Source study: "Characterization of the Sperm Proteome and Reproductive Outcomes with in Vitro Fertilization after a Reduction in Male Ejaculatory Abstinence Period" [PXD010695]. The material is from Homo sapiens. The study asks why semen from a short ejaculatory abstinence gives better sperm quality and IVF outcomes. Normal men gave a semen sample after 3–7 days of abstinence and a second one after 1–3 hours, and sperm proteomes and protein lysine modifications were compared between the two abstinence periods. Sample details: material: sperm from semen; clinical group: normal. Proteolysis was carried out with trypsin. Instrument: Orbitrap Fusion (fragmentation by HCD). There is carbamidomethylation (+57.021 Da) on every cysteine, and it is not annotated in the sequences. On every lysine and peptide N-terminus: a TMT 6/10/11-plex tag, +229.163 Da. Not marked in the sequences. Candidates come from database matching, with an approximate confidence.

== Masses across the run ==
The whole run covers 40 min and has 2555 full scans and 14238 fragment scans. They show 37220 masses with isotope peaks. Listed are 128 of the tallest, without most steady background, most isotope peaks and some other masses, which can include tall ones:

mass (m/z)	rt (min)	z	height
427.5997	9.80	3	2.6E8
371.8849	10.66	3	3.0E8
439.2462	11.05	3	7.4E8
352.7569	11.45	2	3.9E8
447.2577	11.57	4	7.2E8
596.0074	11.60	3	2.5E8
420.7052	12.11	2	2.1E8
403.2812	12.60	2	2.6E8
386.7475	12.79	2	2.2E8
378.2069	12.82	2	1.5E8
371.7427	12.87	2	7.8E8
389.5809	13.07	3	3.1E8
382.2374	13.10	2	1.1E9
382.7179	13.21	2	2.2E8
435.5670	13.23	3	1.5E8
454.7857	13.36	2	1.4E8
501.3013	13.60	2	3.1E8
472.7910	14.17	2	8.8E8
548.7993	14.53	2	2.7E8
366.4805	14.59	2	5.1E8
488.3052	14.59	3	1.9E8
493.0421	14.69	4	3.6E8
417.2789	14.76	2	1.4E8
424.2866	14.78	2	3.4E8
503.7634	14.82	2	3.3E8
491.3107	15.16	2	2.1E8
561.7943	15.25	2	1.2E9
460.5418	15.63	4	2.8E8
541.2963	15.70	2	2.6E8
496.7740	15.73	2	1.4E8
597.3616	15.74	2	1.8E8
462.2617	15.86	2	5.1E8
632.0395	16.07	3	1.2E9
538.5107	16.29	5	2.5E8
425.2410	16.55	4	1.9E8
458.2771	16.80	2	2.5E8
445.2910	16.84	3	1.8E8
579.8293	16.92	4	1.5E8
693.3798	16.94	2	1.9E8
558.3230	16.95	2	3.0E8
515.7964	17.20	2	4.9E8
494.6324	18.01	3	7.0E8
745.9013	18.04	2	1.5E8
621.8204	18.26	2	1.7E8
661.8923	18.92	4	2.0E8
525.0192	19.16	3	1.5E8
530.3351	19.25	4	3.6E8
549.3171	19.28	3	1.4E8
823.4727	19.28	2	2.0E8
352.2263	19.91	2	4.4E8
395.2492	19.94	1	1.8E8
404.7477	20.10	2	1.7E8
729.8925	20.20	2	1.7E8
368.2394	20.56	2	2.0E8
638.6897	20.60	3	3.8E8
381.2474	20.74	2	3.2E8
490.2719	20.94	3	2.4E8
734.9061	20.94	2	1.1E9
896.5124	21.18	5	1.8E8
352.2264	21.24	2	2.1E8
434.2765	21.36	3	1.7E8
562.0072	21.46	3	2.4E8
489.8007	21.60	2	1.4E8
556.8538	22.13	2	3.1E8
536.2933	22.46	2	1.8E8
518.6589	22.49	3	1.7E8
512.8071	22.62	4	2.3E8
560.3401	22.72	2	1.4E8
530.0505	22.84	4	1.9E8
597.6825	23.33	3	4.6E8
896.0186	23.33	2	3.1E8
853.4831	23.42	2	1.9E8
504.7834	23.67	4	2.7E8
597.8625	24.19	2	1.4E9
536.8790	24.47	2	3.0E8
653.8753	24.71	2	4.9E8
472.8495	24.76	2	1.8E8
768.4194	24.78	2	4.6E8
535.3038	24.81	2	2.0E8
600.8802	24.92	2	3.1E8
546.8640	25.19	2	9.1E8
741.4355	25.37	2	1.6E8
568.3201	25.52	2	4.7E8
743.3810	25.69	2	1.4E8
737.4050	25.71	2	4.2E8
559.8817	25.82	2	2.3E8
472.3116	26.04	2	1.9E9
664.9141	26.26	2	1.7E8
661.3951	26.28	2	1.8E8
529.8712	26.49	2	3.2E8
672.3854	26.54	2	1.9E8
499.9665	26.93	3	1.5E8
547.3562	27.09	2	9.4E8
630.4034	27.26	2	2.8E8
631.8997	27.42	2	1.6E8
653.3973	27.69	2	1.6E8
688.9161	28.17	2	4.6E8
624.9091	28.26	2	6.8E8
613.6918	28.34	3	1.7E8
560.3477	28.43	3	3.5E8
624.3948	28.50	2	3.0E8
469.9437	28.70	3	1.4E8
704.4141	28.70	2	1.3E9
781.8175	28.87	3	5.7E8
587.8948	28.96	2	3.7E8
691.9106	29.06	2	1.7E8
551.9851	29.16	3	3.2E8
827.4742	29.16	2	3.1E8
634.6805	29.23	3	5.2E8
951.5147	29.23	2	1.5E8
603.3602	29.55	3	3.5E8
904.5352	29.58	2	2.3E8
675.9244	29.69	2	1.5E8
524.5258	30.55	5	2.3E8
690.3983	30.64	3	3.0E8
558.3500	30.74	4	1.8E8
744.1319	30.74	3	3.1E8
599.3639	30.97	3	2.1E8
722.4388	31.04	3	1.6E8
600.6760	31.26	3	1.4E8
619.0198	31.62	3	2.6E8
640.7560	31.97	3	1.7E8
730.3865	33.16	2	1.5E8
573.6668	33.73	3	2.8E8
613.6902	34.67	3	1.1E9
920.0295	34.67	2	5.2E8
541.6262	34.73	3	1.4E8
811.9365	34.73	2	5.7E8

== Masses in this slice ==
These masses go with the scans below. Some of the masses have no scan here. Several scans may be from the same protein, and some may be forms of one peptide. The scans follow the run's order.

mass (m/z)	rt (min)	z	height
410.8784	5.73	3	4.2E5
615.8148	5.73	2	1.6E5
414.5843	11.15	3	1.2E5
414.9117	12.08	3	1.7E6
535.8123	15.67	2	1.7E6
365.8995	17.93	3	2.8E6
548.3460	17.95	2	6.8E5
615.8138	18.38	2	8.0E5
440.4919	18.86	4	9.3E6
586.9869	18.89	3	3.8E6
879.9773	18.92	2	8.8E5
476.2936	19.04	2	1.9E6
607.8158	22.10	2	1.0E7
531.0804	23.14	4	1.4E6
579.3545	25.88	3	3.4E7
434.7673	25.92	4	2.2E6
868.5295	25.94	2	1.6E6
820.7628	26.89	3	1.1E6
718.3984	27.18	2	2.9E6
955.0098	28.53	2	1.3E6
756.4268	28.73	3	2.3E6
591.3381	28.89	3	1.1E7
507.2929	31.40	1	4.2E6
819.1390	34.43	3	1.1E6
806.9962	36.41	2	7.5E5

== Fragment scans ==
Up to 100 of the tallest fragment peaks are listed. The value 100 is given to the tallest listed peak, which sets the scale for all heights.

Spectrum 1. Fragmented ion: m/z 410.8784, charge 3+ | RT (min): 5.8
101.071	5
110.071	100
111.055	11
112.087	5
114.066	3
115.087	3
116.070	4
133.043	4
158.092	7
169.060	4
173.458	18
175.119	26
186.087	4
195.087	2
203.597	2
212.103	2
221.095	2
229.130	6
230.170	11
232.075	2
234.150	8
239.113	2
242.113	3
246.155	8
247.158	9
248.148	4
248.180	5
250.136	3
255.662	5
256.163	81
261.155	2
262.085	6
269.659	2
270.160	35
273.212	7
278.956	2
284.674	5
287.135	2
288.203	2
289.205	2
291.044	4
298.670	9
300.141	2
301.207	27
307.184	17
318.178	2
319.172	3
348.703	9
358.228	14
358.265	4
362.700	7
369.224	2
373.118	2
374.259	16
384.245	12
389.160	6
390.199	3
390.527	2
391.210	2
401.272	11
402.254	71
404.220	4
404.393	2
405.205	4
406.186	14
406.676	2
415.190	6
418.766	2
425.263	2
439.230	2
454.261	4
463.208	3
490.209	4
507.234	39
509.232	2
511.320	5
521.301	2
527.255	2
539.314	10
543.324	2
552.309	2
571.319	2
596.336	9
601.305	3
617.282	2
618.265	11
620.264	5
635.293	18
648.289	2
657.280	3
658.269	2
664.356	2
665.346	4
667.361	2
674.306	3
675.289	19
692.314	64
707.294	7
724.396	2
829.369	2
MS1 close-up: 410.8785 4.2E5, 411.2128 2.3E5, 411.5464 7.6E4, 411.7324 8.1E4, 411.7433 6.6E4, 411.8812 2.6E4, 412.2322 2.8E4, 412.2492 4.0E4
Marked peaks: 101.071: Imm-Q, 110.071: Imm-H, 112.087: Imm-R-NH3, 133.043: Imm-C(cam), 158.092: y1-NH3, 175.119: y1, 186.087: internal GQ, 195.087: internal HG, 203.597: y3++, 229.130: y2-NH3, 230.170: intact tag, 232.075: internal CA, 239.113: internal TH, 246.155: y2, 261.155: b3-H2O++, 262.085: internal TC, 270.160: b3++, 273.212: a1, 287.135: internal GQT, 298.670: b4++, 301.207: b1, 362.700: b5++, 374.259: a2, 384.245: b2-H2O, 389.160: y3-NH3, 402.254: b2, 404.220: b6-H2O++, 405.205: precursor-NH3+++, 406.186: y3, 406.676: y7-NH3++, 415.190: y7++, 490.209: y4-NH3, 507.234: y4, 511.320: a3, 521.301: b3-H2O, 539.314: b3, 596.336: b4, 617.282: y5-H2O, 618.265: y5-NH3, 635.293: y5, 674.306: y6-H2O, 675.289: y6-NH3, 692.314: y6, 724.396: b5, 829.369: y7
Best match: ATHGQTCAR - 0.99

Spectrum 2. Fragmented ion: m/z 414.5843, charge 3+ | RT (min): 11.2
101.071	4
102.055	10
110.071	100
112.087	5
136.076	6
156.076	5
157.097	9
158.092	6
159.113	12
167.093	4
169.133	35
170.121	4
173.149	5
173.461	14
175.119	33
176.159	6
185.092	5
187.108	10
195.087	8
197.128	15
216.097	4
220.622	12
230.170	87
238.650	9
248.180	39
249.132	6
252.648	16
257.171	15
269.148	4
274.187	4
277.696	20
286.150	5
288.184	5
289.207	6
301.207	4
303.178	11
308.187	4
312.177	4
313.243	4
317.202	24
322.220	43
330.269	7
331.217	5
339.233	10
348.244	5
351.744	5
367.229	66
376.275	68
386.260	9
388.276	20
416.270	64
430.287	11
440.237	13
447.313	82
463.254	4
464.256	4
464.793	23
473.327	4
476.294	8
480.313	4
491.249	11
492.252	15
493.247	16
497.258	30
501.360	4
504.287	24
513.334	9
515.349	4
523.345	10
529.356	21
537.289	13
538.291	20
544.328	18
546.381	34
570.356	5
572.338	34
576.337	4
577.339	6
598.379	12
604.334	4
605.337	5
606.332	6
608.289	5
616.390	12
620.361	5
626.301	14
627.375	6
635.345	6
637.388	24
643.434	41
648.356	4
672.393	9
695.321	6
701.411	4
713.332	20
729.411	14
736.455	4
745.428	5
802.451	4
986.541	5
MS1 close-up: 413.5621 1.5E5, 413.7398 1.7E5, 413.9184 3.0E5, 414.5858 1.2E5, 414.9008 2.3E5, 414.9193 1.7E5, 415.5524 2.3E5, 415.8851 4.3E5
Marked peaks: 110.071: Imm-H, 230.170: intact tag, 257.171: y2++, 289.207: a1, 317.202: b1, 376.275: y1, 430.287: b2, 513.334: y2, 544.328: b3, 570.356: y3, 627.375: y4, 672.393: b5, 701.411: a6, 729.411: b6
Best match: SINAGGHK - 0.99

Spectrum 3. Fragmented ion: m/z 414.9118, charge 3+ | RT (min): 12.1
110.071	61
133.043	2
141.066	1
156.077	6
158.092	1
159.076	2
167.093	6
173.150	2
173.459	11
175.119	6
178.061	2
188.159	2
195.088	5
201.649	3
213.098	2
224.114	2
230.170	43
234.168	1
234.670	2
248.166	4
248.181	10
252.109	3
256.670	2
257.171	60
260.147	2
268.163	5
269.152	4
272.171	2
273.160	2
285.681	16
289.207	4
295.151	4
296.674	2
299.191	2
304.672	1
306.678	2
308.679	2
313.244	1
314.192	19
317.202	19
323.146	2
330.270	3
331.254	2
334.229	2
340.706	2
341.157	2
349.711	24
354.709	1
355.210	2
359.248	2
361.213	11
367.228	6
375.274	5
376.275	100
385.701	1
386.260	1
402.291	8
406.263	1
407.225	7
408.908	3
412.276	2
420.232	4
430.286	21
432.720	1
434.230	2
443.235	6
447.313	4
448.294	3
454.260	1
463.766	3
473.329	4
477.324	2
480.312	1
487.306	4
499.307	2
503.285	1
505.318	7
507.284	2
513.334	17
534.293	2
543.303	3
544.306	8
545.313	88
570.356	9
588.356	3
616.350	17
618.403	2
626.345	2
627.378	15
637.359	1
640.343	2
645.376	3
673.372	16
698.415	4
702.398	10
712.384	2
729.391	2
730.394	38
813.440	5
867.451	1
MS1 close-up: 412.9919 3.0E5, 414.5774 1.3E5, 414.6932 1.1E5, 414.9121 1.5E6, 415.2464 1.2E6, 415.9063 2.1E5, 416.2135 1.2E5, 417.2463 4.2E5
Relative to scan 2, the neutral mass is about 0.98 Da heavier. Shared peaks include that scan's b1, b2, y1, y2, y2++, y3 and y4. Shifted by that mass: that scan's b3 to 545.313, b5 to 673.372, b6 to 730.394.
Marked peaks: 110.071: Imm-H, 167.093: internal GH-CO, 195.088: internal GH, 230.170: intact tag, 252.109: internal GGH, 257.171: y2++, 285.681: y3++, 289.207: a1, 314.192: y4++, 317.202: b1, 323.146: internal AGGH, 349.711: y5++, 359.248: y1-NH3, 376.275: y1, 402.291: a2, 407.225: y6++, 408.908: precursor-H2O+++, 412.276: b2-H2O, 430.286: b2, 434.230: b7++, 463.766: y7++, 513.334: y2, 545.313: b3, 570.356: y3, 588.356: a4, 616.350: b4, 627.378: y4, 645.376: a5, 673.372: b5, 698.415: y5, 702.398: a6, 712.384: b6-H2O, 730.394: b6, 813.440: y6, 867.451: b7
Best match: SIN(deam)AGGHK - 0.99

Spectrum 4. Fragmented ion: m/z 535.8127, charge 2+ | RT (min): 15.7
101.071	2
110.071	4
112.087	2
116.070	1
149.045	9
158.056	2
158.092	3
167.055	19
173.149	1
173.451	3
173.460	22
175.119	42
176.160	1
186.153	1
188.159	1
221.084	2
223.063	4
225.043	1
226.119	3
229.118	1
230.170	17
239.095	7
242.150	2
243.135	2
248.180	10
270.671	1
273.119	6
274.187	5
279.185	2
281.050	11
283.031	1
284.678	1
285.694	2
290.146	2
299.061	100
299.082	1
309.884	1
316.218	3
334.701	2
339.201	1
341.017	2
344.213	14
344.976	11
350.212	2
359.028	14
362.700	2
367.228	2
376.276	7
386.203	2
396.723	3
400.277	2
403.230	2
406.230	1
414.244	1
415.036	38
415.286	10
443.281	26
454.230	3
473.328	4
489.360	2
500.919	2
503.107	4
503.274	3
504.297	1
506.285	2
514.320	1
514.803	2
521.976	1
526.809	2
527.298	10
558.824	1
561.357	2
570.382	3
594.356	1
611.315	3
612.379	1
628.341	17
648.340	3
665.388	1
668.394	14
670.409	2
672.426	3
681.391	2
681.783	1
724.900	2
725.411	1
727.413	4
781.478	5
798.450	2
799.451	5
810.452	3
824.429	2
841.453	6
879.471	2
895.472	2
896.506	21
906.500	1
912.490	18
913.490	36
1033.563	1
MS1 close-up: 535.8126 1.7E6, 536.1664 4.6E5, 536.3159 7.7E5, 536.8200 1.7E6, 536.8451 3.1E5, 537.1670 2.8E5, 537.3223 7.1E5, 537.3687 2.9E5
Marked peaks: 101.071: Imm-Q, 112.087: Imm-R-NH3, 158.092: y1-NH3, 175.119: y1, 230.170: intact tag, 273.119: y2-NH3, 290.146: y2, 316.218: a1, 339.201: internal PQI, 344.213: b1, 386.203: y3-NH3, 403.230: y3, 415.286: a2, 443.281: b2, 454.230: internal PQID, 526.809: precursor-H2O++, 527.298: precursor-NH3++, 611.315: y5-NH3, 628.341: y5, 668.394: b4, 727.413: y6, 781.478: b5, 879.471: b6-NH3, 896.506: b6
Best match: NVPQIDR - 0.95

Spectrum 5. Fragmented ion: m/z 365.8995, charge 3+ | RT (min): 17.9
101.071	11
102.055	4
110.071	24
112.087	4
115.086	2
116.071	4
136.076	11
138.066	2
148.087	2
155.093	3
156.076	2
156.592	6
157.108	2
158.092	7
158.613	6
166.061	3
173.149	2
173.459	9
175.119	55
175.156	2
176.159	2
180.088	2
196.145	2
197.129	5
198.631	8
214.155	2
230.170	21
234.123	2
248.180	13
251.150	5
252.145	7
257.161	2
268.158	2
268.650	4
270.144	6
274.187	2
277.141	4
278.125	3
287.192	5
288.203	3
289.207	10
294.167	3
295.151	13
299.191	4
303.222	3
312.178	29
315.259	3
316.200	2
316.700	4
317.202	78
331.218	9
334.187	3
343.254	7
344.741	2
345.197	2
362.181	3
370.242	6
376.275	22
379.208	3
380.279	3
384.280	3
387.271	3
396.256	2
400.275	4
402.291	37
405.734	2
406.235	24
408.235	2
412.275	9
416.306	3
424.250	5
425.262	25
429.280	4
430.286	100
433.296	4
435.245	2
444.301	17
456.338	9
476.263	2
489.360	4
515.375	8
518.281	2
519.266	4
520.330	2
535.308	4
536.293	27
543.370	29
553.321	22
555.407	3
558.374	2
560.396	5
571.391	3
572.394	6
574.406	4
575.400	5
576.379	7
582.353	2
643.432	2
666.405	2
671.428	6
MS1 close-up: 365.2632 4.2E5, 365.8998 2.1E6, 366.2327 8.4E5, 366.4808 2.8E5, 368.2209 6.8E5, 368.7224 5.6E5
Marked peaks: 101.071: Imm-Q, 110.071: Imm-H, 112.087: Imm-R-NH3, 156.592: y2++, 157.108: y1-H2O, 158.092: y1-NH3, 175.119: y1, 230.170: intact tag, 251.150: internal IH, 268.650: y4-NH3++, 289.207: a1, 294.167: y2-H2O, 295.151: y2-NH3, 312.178: y2, 317.202: b1, 379.208: internal QIH, 402.291: a2, 408.235: y3-NH3, 412.275: b2-H2O, 425.262: y3, 430.286: b2, 515.375: a3, 535.308: y4-H2O, 536.293: y4-NH3, 543.370: b3, 553.321: y4, 643.432: a4, 666.405: y5, 671.428: b4
Best match: SLIQIHR - 0.90

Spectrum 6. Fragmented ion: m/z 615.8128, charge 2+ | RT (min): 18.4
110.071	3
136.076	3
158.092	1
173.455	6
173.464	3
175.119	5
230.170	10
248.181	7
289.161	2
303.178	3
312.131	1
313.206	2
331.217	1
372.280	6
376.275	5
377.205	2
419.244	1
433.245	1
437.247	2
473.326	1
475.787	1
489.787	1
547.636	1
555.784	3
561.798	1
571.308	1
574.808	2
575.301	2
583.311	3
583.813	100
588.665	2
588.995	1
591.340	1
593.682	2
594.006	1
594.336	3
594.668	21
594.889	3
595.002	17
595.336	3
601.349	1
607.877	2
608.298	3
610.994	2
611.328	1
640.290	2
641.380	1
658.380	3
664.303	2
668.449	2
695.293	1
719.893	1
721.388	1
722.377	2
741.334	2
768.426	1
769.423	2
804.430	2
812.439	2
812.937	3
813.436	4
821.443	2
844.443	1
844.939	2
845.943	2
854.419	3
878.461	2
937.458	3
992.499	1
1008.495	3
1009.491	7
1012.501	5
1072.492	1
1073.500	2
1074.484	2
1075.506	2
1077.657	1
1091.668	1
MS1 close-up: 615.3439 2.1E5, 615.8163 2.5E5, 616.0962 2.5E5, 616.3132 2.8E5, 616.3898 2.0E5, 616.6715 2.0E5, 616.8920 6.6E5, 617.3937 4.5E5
Marked peaks: 136.076: Imm-Y, 158.092: y1-NH3, 175.119: y1, 230.170: intact tag, 289.161: y2, 312.131: y5-NH3++, 377.205: b1, 583.813: precursor-CH4SO++, 591.340: b3, 640.290: y5, 658.380: b4-CH4SO, 722.377: b4, 741.334: y6, 821.443: b5-CH4SO, 854.419: y7, 878.461: b6-CH4SO
Best match: M(ox)ITMYGNR - 0.90

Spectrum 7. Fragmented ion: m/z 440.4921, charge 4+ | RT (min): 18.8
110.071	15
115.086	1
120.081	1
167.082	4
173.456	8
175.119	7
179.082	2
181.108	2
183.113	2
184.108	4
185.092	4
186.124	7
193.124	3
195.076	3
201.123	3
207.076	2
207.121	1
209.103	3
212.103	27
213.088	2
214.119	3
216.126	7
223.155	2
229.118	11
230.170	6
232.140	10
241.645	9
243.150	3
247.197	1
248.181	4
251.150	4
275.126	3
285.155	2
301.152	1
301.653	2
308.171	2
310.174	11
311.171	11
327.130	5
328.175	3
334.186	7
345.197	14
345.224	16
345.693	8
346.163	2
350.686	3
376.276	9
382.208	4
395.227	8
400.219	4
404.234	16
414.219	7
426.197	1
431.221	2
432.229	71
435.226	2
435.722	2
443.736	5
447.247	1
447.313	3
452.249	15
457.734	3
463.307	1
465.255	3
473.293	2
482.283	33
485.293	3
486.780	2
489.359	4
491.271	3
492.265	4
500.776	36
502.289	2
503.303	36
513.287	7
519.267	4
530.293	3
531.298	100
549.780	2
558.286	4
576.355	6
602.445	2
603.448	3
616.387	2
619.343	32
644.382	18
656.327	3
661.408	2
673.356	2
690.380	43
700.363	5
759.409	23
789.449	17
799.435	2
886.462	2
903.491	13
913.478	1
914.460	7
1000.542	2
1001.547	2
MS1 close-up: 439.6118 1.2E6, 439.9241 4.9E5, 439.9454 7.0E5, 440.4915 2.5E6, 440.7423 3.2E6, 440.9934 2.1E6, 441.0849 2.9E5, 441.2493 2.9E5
Marked peaks: 110.071: Imm-H, 175.119: y1, 181.108: internal AH-CO, 184.108: internal PN-CO, 185.092: internal DP-CO, 186.124: internal NV-CO, 201.123: internal LD-CO, 207.121: y5+++, 209.103: internal AH, 212.103: internal PN, 213.088: internal DP, 214.119: internal NV, 223.155: internal HL-CO, 229.118: internal LD, 230.170: intact tag, 232.140: y2, 241.645: y4++, 251.150: internal HL, 275.126: internal HH, 285.155: internal NVA, 308.171: internal VAH, 310.174: y5++, 311.171: internal PNV, 327.130: internal DPN, 334.186: y9+++, 345.197: b1, 345.224: y3, 345.693: y6++, 346.163: internal AHH, 382.208: internal PNVA, 395.227: y7++, 404.234: a2, 414.219: b2-H2O, 426.197: internal DPNV, 432.229: b2, 443.736: y8-NH3++, 452.249: y8++, 465.255: y4-NH3, 482.283: y4, 492.265: y9-NH3++, 500.776: y9++, 503.303: a3, 513.287: b3-H2O, 519.267: internal PNVAH, 531.298: b3, 549.780: y10-NH3++, 558.286: y10++, 616.387: a4, 619.343: y5, 644.382: b4, 656.327: internal PNVAHH, 673.356: y6-NH3, 690.380: y6, 759.409: b5, 789.449: y7, 886.462: y8-NH3, 903.491: y8, 1000.542: y9, 1001.547: y9 13C
Best match: DSVLDPNVAHHLGR - 0.99

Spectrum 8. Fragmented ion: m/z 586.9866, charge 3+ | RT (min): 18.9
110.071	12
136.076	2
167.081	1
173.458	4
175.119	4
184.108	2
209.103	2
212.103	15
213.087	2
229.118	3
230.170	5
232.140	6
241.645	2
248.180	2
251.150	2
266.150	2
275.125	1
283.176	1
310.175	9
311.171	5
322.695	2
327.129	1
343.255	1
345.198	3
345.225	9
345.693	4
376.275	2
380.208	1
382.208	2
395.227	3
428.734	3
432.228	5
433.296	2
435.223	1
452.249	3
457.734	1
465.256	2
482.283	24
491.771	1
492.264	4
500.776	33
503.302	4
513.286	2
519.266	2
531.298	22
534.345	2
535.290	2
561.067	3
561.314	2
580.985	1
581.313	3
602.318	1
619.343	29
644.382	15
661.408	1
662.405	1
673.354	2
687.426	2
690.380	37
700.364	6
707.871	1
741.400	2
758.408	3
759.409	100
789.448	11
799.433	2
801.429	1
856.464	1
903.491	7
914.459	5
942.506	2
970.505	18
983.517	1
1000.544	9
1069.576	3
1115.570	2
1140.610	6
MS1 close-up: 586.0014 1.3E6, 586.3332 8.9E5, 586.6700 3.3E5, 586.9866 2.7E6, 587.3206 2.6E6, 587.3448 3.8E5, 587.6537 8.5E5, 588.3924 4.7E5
Same neutral mass as scan 7, in a different charge state and at about the same time. Recurring here: that scan's y6, y6++, y7, y7++, y8, y8++, y9 and y9++.
Marked peaks: 110.071: Imm-H, 175.119: y1, 184.108: internal PN-CO, 209.103: internal AH, 212.103: internal PN, 213.087: internal DP, 229.118: internal LD, 230.170: intact tag, 232.140: y2, 241.645: y4++, 251.150: internal HL, 275.125: internal HH, 310.175: y5++, 311.171: internal PNV, 327.129: internal DPN, 345.198: b1, 345.225: y3, 345.693: y6++, 382.208: internal PNVA, 395.227: y7++, 432.228: b2, 452.249: y8++, 465.256: y4-NH3, 482.283: y4, 492.264: y9-NH3++, 500.776: y9++, 503.302: a3, 513.286: b3-H2O, 519.266: internal PNVAH, 531.298: b3, 580.985: precursor-H2O+++, 581.313: precursor-NH3+++, 602.318: y5-NH3, 619.343: y5, 644.382: b4, 673.354: y6-NH3, 690.380: y6, 707.871: b11++, 741.400: b5-H2O, 759.409: b5, 789.448: y7, 856.464: b6, 903.491: y8, 942.506: a7, 970.505: b7, 983.517: y9-NH3, 1000.544: y9, 1069.576: b8, 1115.570: y10, 1140.610: b9
Best match: DSVLDPNVAHHLGR - 0.99

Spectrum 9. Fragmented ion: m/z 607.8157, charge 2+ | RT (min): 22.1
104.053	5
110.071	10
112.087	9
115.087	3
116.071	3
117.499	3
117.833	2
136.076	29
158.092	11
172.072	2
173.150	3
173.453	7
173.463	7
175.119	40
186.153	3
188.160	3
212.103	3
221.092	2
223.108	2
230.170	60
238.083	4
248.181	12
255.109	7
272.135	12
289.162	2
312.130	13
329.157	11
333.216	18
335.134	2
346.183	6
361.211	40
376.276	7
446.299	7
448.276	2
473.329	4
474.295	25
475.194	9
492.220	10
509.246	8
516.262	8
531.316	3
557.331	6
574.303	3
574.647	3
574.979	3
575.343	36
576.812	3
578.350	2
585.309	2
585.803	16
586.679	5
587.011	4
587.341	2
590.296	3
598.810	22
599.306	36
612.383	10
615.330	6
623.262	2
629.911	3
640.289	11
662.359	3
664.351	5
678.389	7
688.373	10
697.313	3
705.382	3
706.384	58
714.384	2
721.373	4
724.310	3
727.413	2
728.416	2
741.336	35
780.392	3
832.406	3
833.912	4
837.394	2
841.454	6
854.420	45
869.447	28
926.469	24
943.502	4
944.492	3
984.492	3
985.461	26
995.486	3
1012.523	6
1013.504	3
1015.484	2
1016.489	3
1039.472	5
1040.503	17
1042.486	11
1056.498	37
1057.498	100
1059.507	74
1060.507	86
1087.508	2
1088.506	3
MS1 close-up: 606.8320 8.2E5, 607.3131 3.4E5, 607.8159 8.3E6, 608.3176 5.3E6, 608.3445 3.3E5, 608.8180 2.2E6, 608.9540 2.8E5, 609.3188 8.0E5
Relative to scan 6, this peptide measures about 15.99 Da lighter. Recurring here: that scan's y1, y2, y5, y6 and y7. Moved by the same mass: that scan's b1 to 361.211, b3 to 575.343, b4 to 706.384.
Marked peaks: 104.053: Imm-M, 112.087: Imm-R-NH3, 136.076: Imm-Y, 158.092: y1-NH3, 172.072: internal GN, 175.119: y1, 221.092: internal YG, 230.170: intact tag, 272.135: y2-NH3, 289.162: y2, 312.130: y5-NH3++, 329.157: y3-NH3, 333.216: a1, 335.134: internal YGN, 346.183: y3, 361.211: b1, 446.299: a2, 474.295: b2, 492.220: y4-NH3, 509.246: y4, 557.331: b3-H2O, 575.343: b3, 598.810: precursor-H2O++, 599.306: precursor-NH3++, 623.262: y5-NH3, 640.289: y5, 678.389: a4, 688.373: b4-H2O, 706.384: b4, 724.310: y6-NH3, 741.336: y6, 837.394: y7-NH3, 841.454: a5, 854.420: y7, 869.447: b5, 926.469: b6, 1012.523: a7, 1040.503: b7
Best match: MITMYGNR - 0.99

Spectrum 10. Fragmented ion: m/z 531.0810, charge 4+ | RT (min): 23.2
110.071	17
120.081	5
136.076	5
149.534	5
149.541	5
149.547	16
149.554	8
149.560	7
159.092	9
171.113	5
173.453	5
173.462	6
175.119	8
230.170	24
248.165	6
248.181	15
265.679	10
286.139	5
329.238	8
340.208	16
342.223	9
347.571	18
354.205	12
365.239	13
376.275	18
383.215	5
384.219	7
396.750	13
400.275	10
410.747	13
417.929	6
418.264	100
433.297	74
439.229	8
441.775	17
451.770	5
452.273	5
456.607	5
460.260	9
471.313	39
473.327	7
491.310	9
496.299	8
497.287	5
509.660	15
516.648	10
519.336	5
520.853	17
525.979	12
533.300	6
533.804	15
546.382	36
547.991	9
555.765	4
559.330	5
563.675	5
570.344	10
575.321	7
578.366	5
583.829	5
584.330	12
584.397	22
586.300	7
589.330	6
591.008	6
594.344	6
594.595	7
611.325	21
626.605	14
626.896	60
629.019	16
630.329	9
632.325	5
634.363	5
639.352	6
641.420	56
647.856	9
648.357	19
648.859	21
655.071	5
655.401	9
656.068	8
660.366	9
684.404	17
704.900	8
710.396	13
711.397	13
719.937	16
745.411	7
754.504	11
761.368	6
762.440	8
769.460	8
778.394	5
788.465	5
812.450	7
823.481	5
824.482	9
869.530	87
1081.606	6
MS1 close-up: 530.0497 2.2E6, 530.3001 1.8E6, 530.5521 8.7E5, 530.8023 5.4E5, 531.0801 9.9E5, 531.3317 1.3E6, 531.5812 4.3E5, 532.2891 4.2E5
Marked peaks: 110.071: Imm-H, 171.113: internal LG, 230.170: intact tag, 286.139: internal GLD, 329.238: b1, 342.223: y4++, 347.571: y5+++, 376.275: y1, 400.275: b2, 418.264: y7+++, 433.297: y2, 456.607: y8+++, 471.313: b3, 520.853: y5++, 525.979: b11+++, 546.382: y3, 563.675: b12+++, 570.344: internal PDK, 578.366: y6++, 584.397: b4, 626.896: y7++, 641.420: b5, 684.404: y8++, 719.937: b10++, 754.504: b6, 769.460: y10++, 788.465: b11++, 869.530: b7, 1081.606: b9
Best match: VAALGLDPDKHLGK - 0.99

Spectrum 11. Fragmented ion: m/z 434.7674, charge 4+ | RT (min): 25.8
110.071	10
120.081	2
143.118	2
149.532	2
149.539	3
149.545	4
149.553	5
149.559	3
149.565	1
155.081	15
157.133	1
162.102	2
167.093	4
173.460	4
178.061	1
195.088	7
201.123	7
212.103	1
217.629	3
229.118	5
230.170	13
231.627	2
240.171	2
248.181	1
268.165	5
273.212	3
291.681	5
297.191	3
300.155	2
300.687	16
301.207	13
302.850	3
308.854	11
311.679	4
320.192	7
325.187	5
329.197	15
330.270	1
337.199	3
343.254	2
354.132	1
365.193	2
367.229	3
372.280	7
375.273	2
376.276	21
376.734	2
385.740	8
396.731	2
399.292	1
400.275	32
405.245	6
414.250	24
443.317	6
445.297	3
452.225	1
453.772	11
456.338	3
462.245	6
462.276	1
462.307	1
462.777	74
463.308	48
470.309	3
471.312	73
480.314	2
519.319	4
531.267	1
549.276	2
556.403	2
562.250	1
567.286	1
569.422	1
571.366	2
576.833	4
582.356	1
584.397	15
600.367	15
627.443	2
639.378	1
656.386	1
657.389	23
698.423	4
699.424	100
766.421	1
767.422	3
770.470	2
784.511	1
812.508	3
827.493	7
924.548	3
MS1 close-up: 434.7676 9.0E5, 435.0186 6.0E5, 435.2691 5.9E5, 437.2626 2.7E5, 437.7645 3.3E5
Marked peaks: 110.071: Imm-H, 155.081: internal PG, 167.093: internal GH-CO, 195.088: internal GH, 201.123: internal ID-CO, 229.118: internal ID, 230.170: intact tag, 268.165: internal LPG, 273.212: a1, 291.681: y3-H2O++, 300.155: internal AID, 300.687: y3++, 301.207: b1, 308.854: y7+++, 320.192: y4-H2O++, 325.187: internal PGLG, 329.197: y4++, 365.193: internal GLGH, 372.280: a2, 376.276: y1, 376.734: y5-H2O++, 385.740: y5++, 400.275: b2, 405.245: y6-H2O++, 414.250: y6++, 443.317: a3, 445.297: y2-H2O, 453.772: y7-H2O++, 462.245: internal PGLGH, 462.777: y7++, 463.308: y2, 471.312: b3, 519.319: y8++, 549.276: internal PGLGHS, 556.403: a4, 576.833: y9++, 582.356: y3-H2O, 584.397: b4, 600.367: y3, 639.378: y4-H2O, 657.389: y4, 699.424: b5, 770.470: y5, 784.511: a6, 812.508: b6, 827.493: y6, 924.548: y7
Best match: AVAIDLPGLGHSK - 0.99

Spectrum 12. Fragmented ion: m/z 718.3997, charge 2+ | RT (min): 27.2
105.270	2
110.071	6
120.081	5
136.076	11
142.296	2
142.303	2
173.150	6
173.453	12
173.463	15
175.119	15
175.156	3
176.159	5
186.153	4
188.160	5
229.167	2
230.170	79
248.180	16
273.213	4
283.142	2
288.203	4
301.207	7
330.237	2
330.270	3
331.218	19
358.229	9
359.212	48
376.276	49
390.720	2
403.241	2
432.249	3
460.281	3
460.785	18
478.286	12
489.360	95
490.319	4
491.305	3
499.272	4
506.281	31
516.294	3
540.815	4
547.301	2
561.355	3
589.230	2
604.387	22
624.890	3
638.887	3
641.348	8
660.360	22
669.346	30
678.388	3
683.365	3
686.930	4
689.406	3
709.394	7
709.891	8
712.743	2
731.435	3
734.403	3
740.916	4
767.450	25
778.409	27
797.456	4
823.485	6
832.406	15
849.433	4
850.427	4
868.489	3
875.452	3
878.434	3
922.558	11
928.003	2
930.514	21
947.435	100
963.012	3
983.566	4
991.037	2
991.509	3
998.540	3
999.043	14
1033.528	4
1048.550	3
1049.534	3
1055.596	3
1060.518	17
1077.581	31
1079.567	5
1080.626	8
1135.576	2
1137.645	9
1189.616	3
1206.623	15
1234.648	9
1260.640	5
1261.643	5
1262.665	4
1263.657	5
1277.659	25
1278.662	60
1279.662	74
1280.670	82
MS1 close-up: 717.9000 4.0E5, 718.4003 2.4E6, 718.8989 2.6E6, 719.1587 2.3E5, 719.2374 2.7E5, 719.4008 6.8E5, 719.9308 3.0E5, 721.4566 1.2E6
Marked peaks: 120.081: Imm-F, 136.076: Imm-Y, 230.170: intact tag, 331.218: a1, 359.212: b1, 376.276: y1, 478.286: a2, 489.360: y2, 506.281: b2, 589.230: internal FYYD, 604.387: y3, 641.348: a3, 669.346: b3, 709.394: precursor-H2O++, 709.891: precursor-NH3++, 767.450: y4, 832.406: b4, 930.514: y5, 947.435: b5, 1060.518: b6, 1077.581: y6
Best match: EFYYDIK - 0.99

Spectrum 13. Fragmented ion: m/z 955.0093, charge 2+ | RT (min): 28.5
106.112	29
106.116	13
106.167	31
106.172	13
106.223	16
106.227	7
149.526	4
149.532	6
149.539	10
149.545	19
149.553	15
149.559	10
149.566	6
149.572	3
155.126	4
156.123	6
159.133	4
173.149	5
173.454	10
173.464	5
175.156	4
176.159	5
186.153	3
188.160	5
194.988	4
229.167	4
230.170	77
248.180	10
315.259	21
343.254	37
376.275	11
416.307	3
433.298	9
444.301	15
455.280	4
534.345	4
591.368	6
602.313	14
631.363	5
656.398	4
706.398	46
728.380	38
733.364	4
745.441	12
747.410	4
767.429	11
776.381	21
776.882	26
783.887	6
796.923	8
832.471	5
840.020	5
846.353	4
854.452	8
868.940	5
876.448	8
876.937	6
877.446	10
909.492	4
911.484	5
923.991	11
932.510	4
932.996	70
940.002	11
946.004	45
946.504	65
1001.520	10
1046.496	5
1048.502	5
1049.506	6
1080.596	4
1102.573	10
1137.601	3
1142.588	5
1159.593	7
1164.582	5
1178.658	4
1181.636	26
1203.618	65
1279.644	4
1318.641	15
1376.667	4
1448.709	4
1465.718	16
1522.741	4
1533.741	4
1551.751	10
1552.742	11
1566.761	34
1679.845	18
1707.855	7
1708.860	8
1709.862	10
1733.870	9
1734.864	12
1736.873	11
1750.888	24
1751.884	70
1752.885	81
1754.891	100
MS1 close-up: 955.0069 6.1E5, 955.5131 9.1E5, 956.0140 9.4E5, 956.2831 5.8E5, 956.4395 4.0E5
Marked peaks: none made
Best match: unassigned

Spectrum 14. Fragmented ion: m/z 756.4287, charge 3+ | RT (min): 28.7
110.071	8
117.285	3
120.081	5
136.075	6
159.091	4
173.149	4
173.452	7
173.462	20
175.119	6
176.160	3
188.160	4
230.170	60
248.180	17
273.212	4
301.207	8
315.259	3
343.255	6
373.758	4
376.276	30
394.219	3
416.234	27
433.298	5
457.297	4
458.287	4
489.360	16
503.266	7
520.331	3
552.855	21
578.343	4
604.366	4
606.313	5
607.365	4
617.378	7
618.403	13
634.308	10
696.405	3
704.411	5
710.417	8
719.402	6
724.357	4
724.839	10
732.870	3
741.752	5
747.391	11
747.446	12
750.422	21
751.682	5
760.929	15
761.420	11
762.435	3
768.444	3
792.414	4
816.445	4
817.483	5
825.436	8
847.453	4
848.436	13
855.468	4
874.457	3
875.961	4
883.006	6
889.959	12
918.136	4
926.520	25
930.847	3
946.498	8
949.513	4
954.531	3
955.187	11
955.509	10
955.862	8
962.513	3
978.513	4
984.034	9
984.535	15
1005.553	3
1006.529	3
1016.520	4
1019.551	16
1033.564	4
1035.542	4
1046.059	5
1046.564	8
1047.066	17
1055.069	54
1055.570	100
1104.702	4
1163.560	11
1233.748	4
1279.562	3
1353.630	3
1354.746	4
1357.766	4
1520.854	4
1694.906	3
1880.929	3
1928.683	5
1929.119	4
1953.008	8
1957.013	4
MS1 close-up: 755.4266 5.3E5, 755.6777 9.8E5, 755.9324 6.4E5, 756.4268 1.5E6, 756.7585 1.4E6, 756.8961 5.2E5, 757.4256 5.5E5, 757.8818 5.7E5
Marked peaks: 159.091: Imm-W, 230.170: intact tag, 273.212: a1, 301.207: b1, 376.276: y1, 416.234: b2, 489.360: y2, 503.266: b3, 552.855: y5++, 606.313: a4, 617.378: y6++, 618.403: y3, 634.308: b4, 710.417: y7++, 747.391: b5, 747.446: y4, 750.422: precursor-H2O+++, 817.483: y9++, 825.436: b10++, 848.436: b6, 883.006: y10++, 889.959: b11++, 926.520: y11++, 946.498: b12++, 984.034: y12++, 984.535: y12++ 13C, 1104.702: y5, 1163.560: b8, 1233.748: y6
Best match: ADSMLTWEKEELK - 0.90

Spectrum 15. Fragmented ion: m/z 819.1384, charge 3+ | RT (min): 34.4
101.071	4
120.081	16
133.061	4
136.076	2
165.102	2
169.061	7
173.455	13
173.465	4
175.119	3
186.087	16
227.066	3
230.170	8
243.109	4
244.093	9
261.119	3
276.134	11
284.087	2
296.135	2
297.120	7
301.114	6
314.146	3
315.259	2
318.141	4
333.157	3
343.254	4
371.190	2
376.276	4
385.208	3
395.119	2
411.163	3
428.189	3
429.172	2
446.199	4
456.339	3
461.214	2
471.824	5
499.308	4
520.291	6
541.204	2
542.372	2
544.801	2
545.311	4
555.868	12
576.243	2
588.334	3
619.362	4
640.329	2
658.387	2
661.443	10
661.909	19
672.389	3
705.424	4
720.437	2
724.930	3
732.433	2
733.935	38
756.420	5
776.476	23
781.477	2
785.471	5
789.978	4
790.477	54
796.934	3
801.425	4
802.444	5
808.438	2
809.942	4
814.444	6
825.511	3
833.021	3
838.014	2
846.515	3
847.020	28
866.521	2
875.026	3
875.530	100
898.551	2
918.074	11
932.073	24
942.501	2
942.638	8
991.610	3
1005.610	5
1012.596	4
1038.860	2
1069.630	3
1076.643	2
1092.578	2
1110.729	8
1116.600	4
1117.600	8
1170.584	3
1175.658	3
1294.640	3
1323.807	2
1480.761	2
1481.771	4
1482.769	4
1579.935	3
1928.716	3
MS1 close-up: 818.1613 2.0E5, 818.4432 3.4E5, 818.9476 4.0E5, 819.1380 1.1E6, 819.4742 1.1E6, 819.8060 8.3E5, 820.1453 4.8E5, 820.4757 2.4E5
Marked peaks: 101.071: Imm-Q, 120.081: Imm-F, 133.061: y1, 186.087: internal QG, 230.170: intact tag, 243.109: y2-H2O, 244.093: y2-NH3, 261.119: y2, 276.134: internal FQ, 301.114: y3-NH3, 314.146: internal QGQ, 315.259: a1, 318.141: y3, 333.157: internal FQG, 343.254: b1, 428.189: y4-H2O, 429.172: y4-NH3, 446.199: y4, 456.339: b2, 461.214: internal FQGQ, 471.824: b4++, 555.868: b6++, 576.243: y5-NH3, 661.909: b8++, 705.424: b9++, 724.930: b10-H2O++, 733.935: b10++, 781.477: b11-H2O++, 790.477: b11++, 838.014: b12-H2O++, 847.020: b12++, 866.521: b13-H2O++, 875.530: b13++, 932.073: b14++, 942.638: b4, 1005.610: b15++, 1069.630: b16++, 1110.729: b6, 1579.935: b11
Best match: LIKEPAPDSGLLGLFQGQN - 0.99

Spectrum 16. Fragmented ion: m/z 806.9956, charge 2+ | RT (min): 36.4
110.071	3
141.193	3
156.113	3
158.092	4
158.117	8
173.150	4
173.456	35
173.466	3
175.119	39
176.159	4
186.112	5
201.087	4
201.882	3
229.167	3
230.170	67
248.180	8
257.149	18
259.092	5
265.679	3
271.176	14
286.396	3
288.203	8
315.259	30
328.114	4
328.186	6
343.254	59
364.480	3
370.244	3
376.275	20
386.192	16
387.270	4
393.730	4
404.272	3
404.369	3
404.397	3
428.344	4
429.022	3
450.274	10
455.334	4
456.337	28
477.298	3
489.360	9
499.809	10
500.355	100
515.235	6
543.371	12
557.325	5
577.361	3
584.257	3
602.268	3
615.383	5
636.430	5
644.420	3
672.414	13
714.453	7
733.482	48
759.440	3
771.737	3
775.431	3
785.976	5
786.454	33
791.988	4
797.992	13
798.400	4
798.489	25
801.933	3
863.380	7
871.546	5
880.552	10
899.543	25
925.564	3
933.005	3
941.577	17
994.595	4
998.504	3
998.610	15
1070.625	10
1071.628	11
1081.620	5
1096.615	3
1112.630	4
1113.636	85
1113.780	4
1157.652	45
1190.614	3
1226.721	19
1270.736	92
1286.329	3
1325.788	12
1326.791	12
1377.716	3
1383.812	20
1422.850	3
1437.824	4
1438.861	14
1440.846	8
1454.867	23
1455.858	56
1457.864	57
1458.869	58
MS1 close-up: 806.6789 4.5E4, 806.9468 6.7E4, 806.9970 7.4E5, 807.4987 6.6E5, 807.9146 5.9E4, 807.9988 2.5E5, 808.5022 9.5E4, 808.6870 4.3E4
Marked peaks: 158.092: y1-NH3, 175.119: y1, 230.170: intact tag, 271.176: y2-NH3, 288.203: y2, 315.259: a1, 328.186: internal IVD, 343.254: b1, 370.244: y3-NH3, 387.270: y3, 428.344: a2, 456.337: b2, 500.355: y4, 543.371: b3, 615.383: y5, 644.420: a4, 672.414: b4, 714.453: y6, 786.454: b5, 797.992: precursor-H2O++, 798.489: precursor-NH3++, 871.546: a6, 899.543: b6, 941.577: y8, 998.610: b7, 1070.625: y9, 1071.628: y9 13C, 1096.615: b8-NH3, 1113.636: b8, 1157.652: y10, 1226.721: b9, 1270.736: y11, 1325.788: b10, 1326.791: b10 13C, 1438.861: b11
Best match: ILSENIVDLVLR - 0.99

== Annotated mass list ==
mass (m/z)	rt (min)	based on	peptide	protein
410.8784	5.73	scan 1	ATHGQTCAR	VDAC2
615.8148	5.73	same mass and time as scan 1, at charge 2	ATHGQTCAR	VDAC2
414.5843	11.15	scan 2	SINAGGHK	VDAC2
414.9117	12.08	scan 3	SIN(deam)AGGHK	VDAC2
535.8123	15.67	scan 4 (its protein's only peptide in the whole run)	NVPQIDR	USP8 (rests on one peptide)
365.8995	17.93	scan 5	SLIQIHR	FSIP2 (or a close relative)
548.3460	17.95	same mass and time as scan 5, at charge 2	SLIQIHR	FSIP2 (or a close relative)
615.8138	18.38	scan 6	M(ox)ITMYGNR	XPO7
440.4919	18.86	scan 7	DSVLDPNVAHHLGR	TEKTL1
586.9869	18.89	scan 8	DSVLDPNVAHHLGR	TEKTL1
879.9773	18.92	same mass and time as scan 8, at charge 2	DSVLDPNVAHHLGR	TEKTL1
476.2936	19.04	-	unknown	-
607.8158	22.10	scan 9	MITMYGNR	XPO7
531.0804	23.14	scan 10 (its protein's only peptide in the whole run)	VAALGLDPDKHLGK	DPH6 (rests on one peptide)
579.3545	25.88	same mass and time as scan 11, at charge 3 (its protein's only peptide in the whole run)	AVAIDLPGLGHSK	ABHD14B (rests on one peptide)
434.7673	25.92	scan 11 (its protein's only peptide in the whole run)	AVAIDLPGLGHSK	ABHD14B (rests on one peptide)
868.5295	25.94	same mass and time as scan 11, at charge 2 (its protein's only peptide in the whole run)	AVAIDLPGLGHSK	ABHD14B (rests on one peptide)
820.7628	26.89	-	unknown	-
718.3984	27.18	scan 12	EFYYDIK	FSIP2
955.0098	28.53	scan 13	unknown	-
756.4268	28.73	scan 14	ADSMLTWEKEELK	TEKTL1
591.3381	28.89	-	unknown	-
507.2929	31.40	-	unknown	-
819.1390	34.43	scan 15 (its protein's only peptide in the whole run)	LIKEPAPDSGLLGLFQGQN	ISOC2 (rests on one peptide)
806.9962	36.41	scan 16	ILSENIVDLVLR	FSIP2

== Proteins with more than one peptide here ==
- Scans 1, 2 and 3: 2 peptides of Non-selective voltage-gated ion channel VDAC2 (VDAC2, P45880). These scans cover residues 2-10 and 278-285 of its 294 residues.
- Scans 5, 12 and 16: 3 peptides of Fibrous sheath-interacting protein 2 (FSIP2, Q5CZC0). These scans cover residues 5038-5044, 6112-6123 and 6438-6444 of its 6907 residues. 1 of the peptides could also come from a close relative.
- Scans 7, 8 and 14: 2 peptides of Tektin-like protein 1 (TEKTL1, Q8IYK2). These scans cover residues 51-64 and 195-207 of its 499 residues.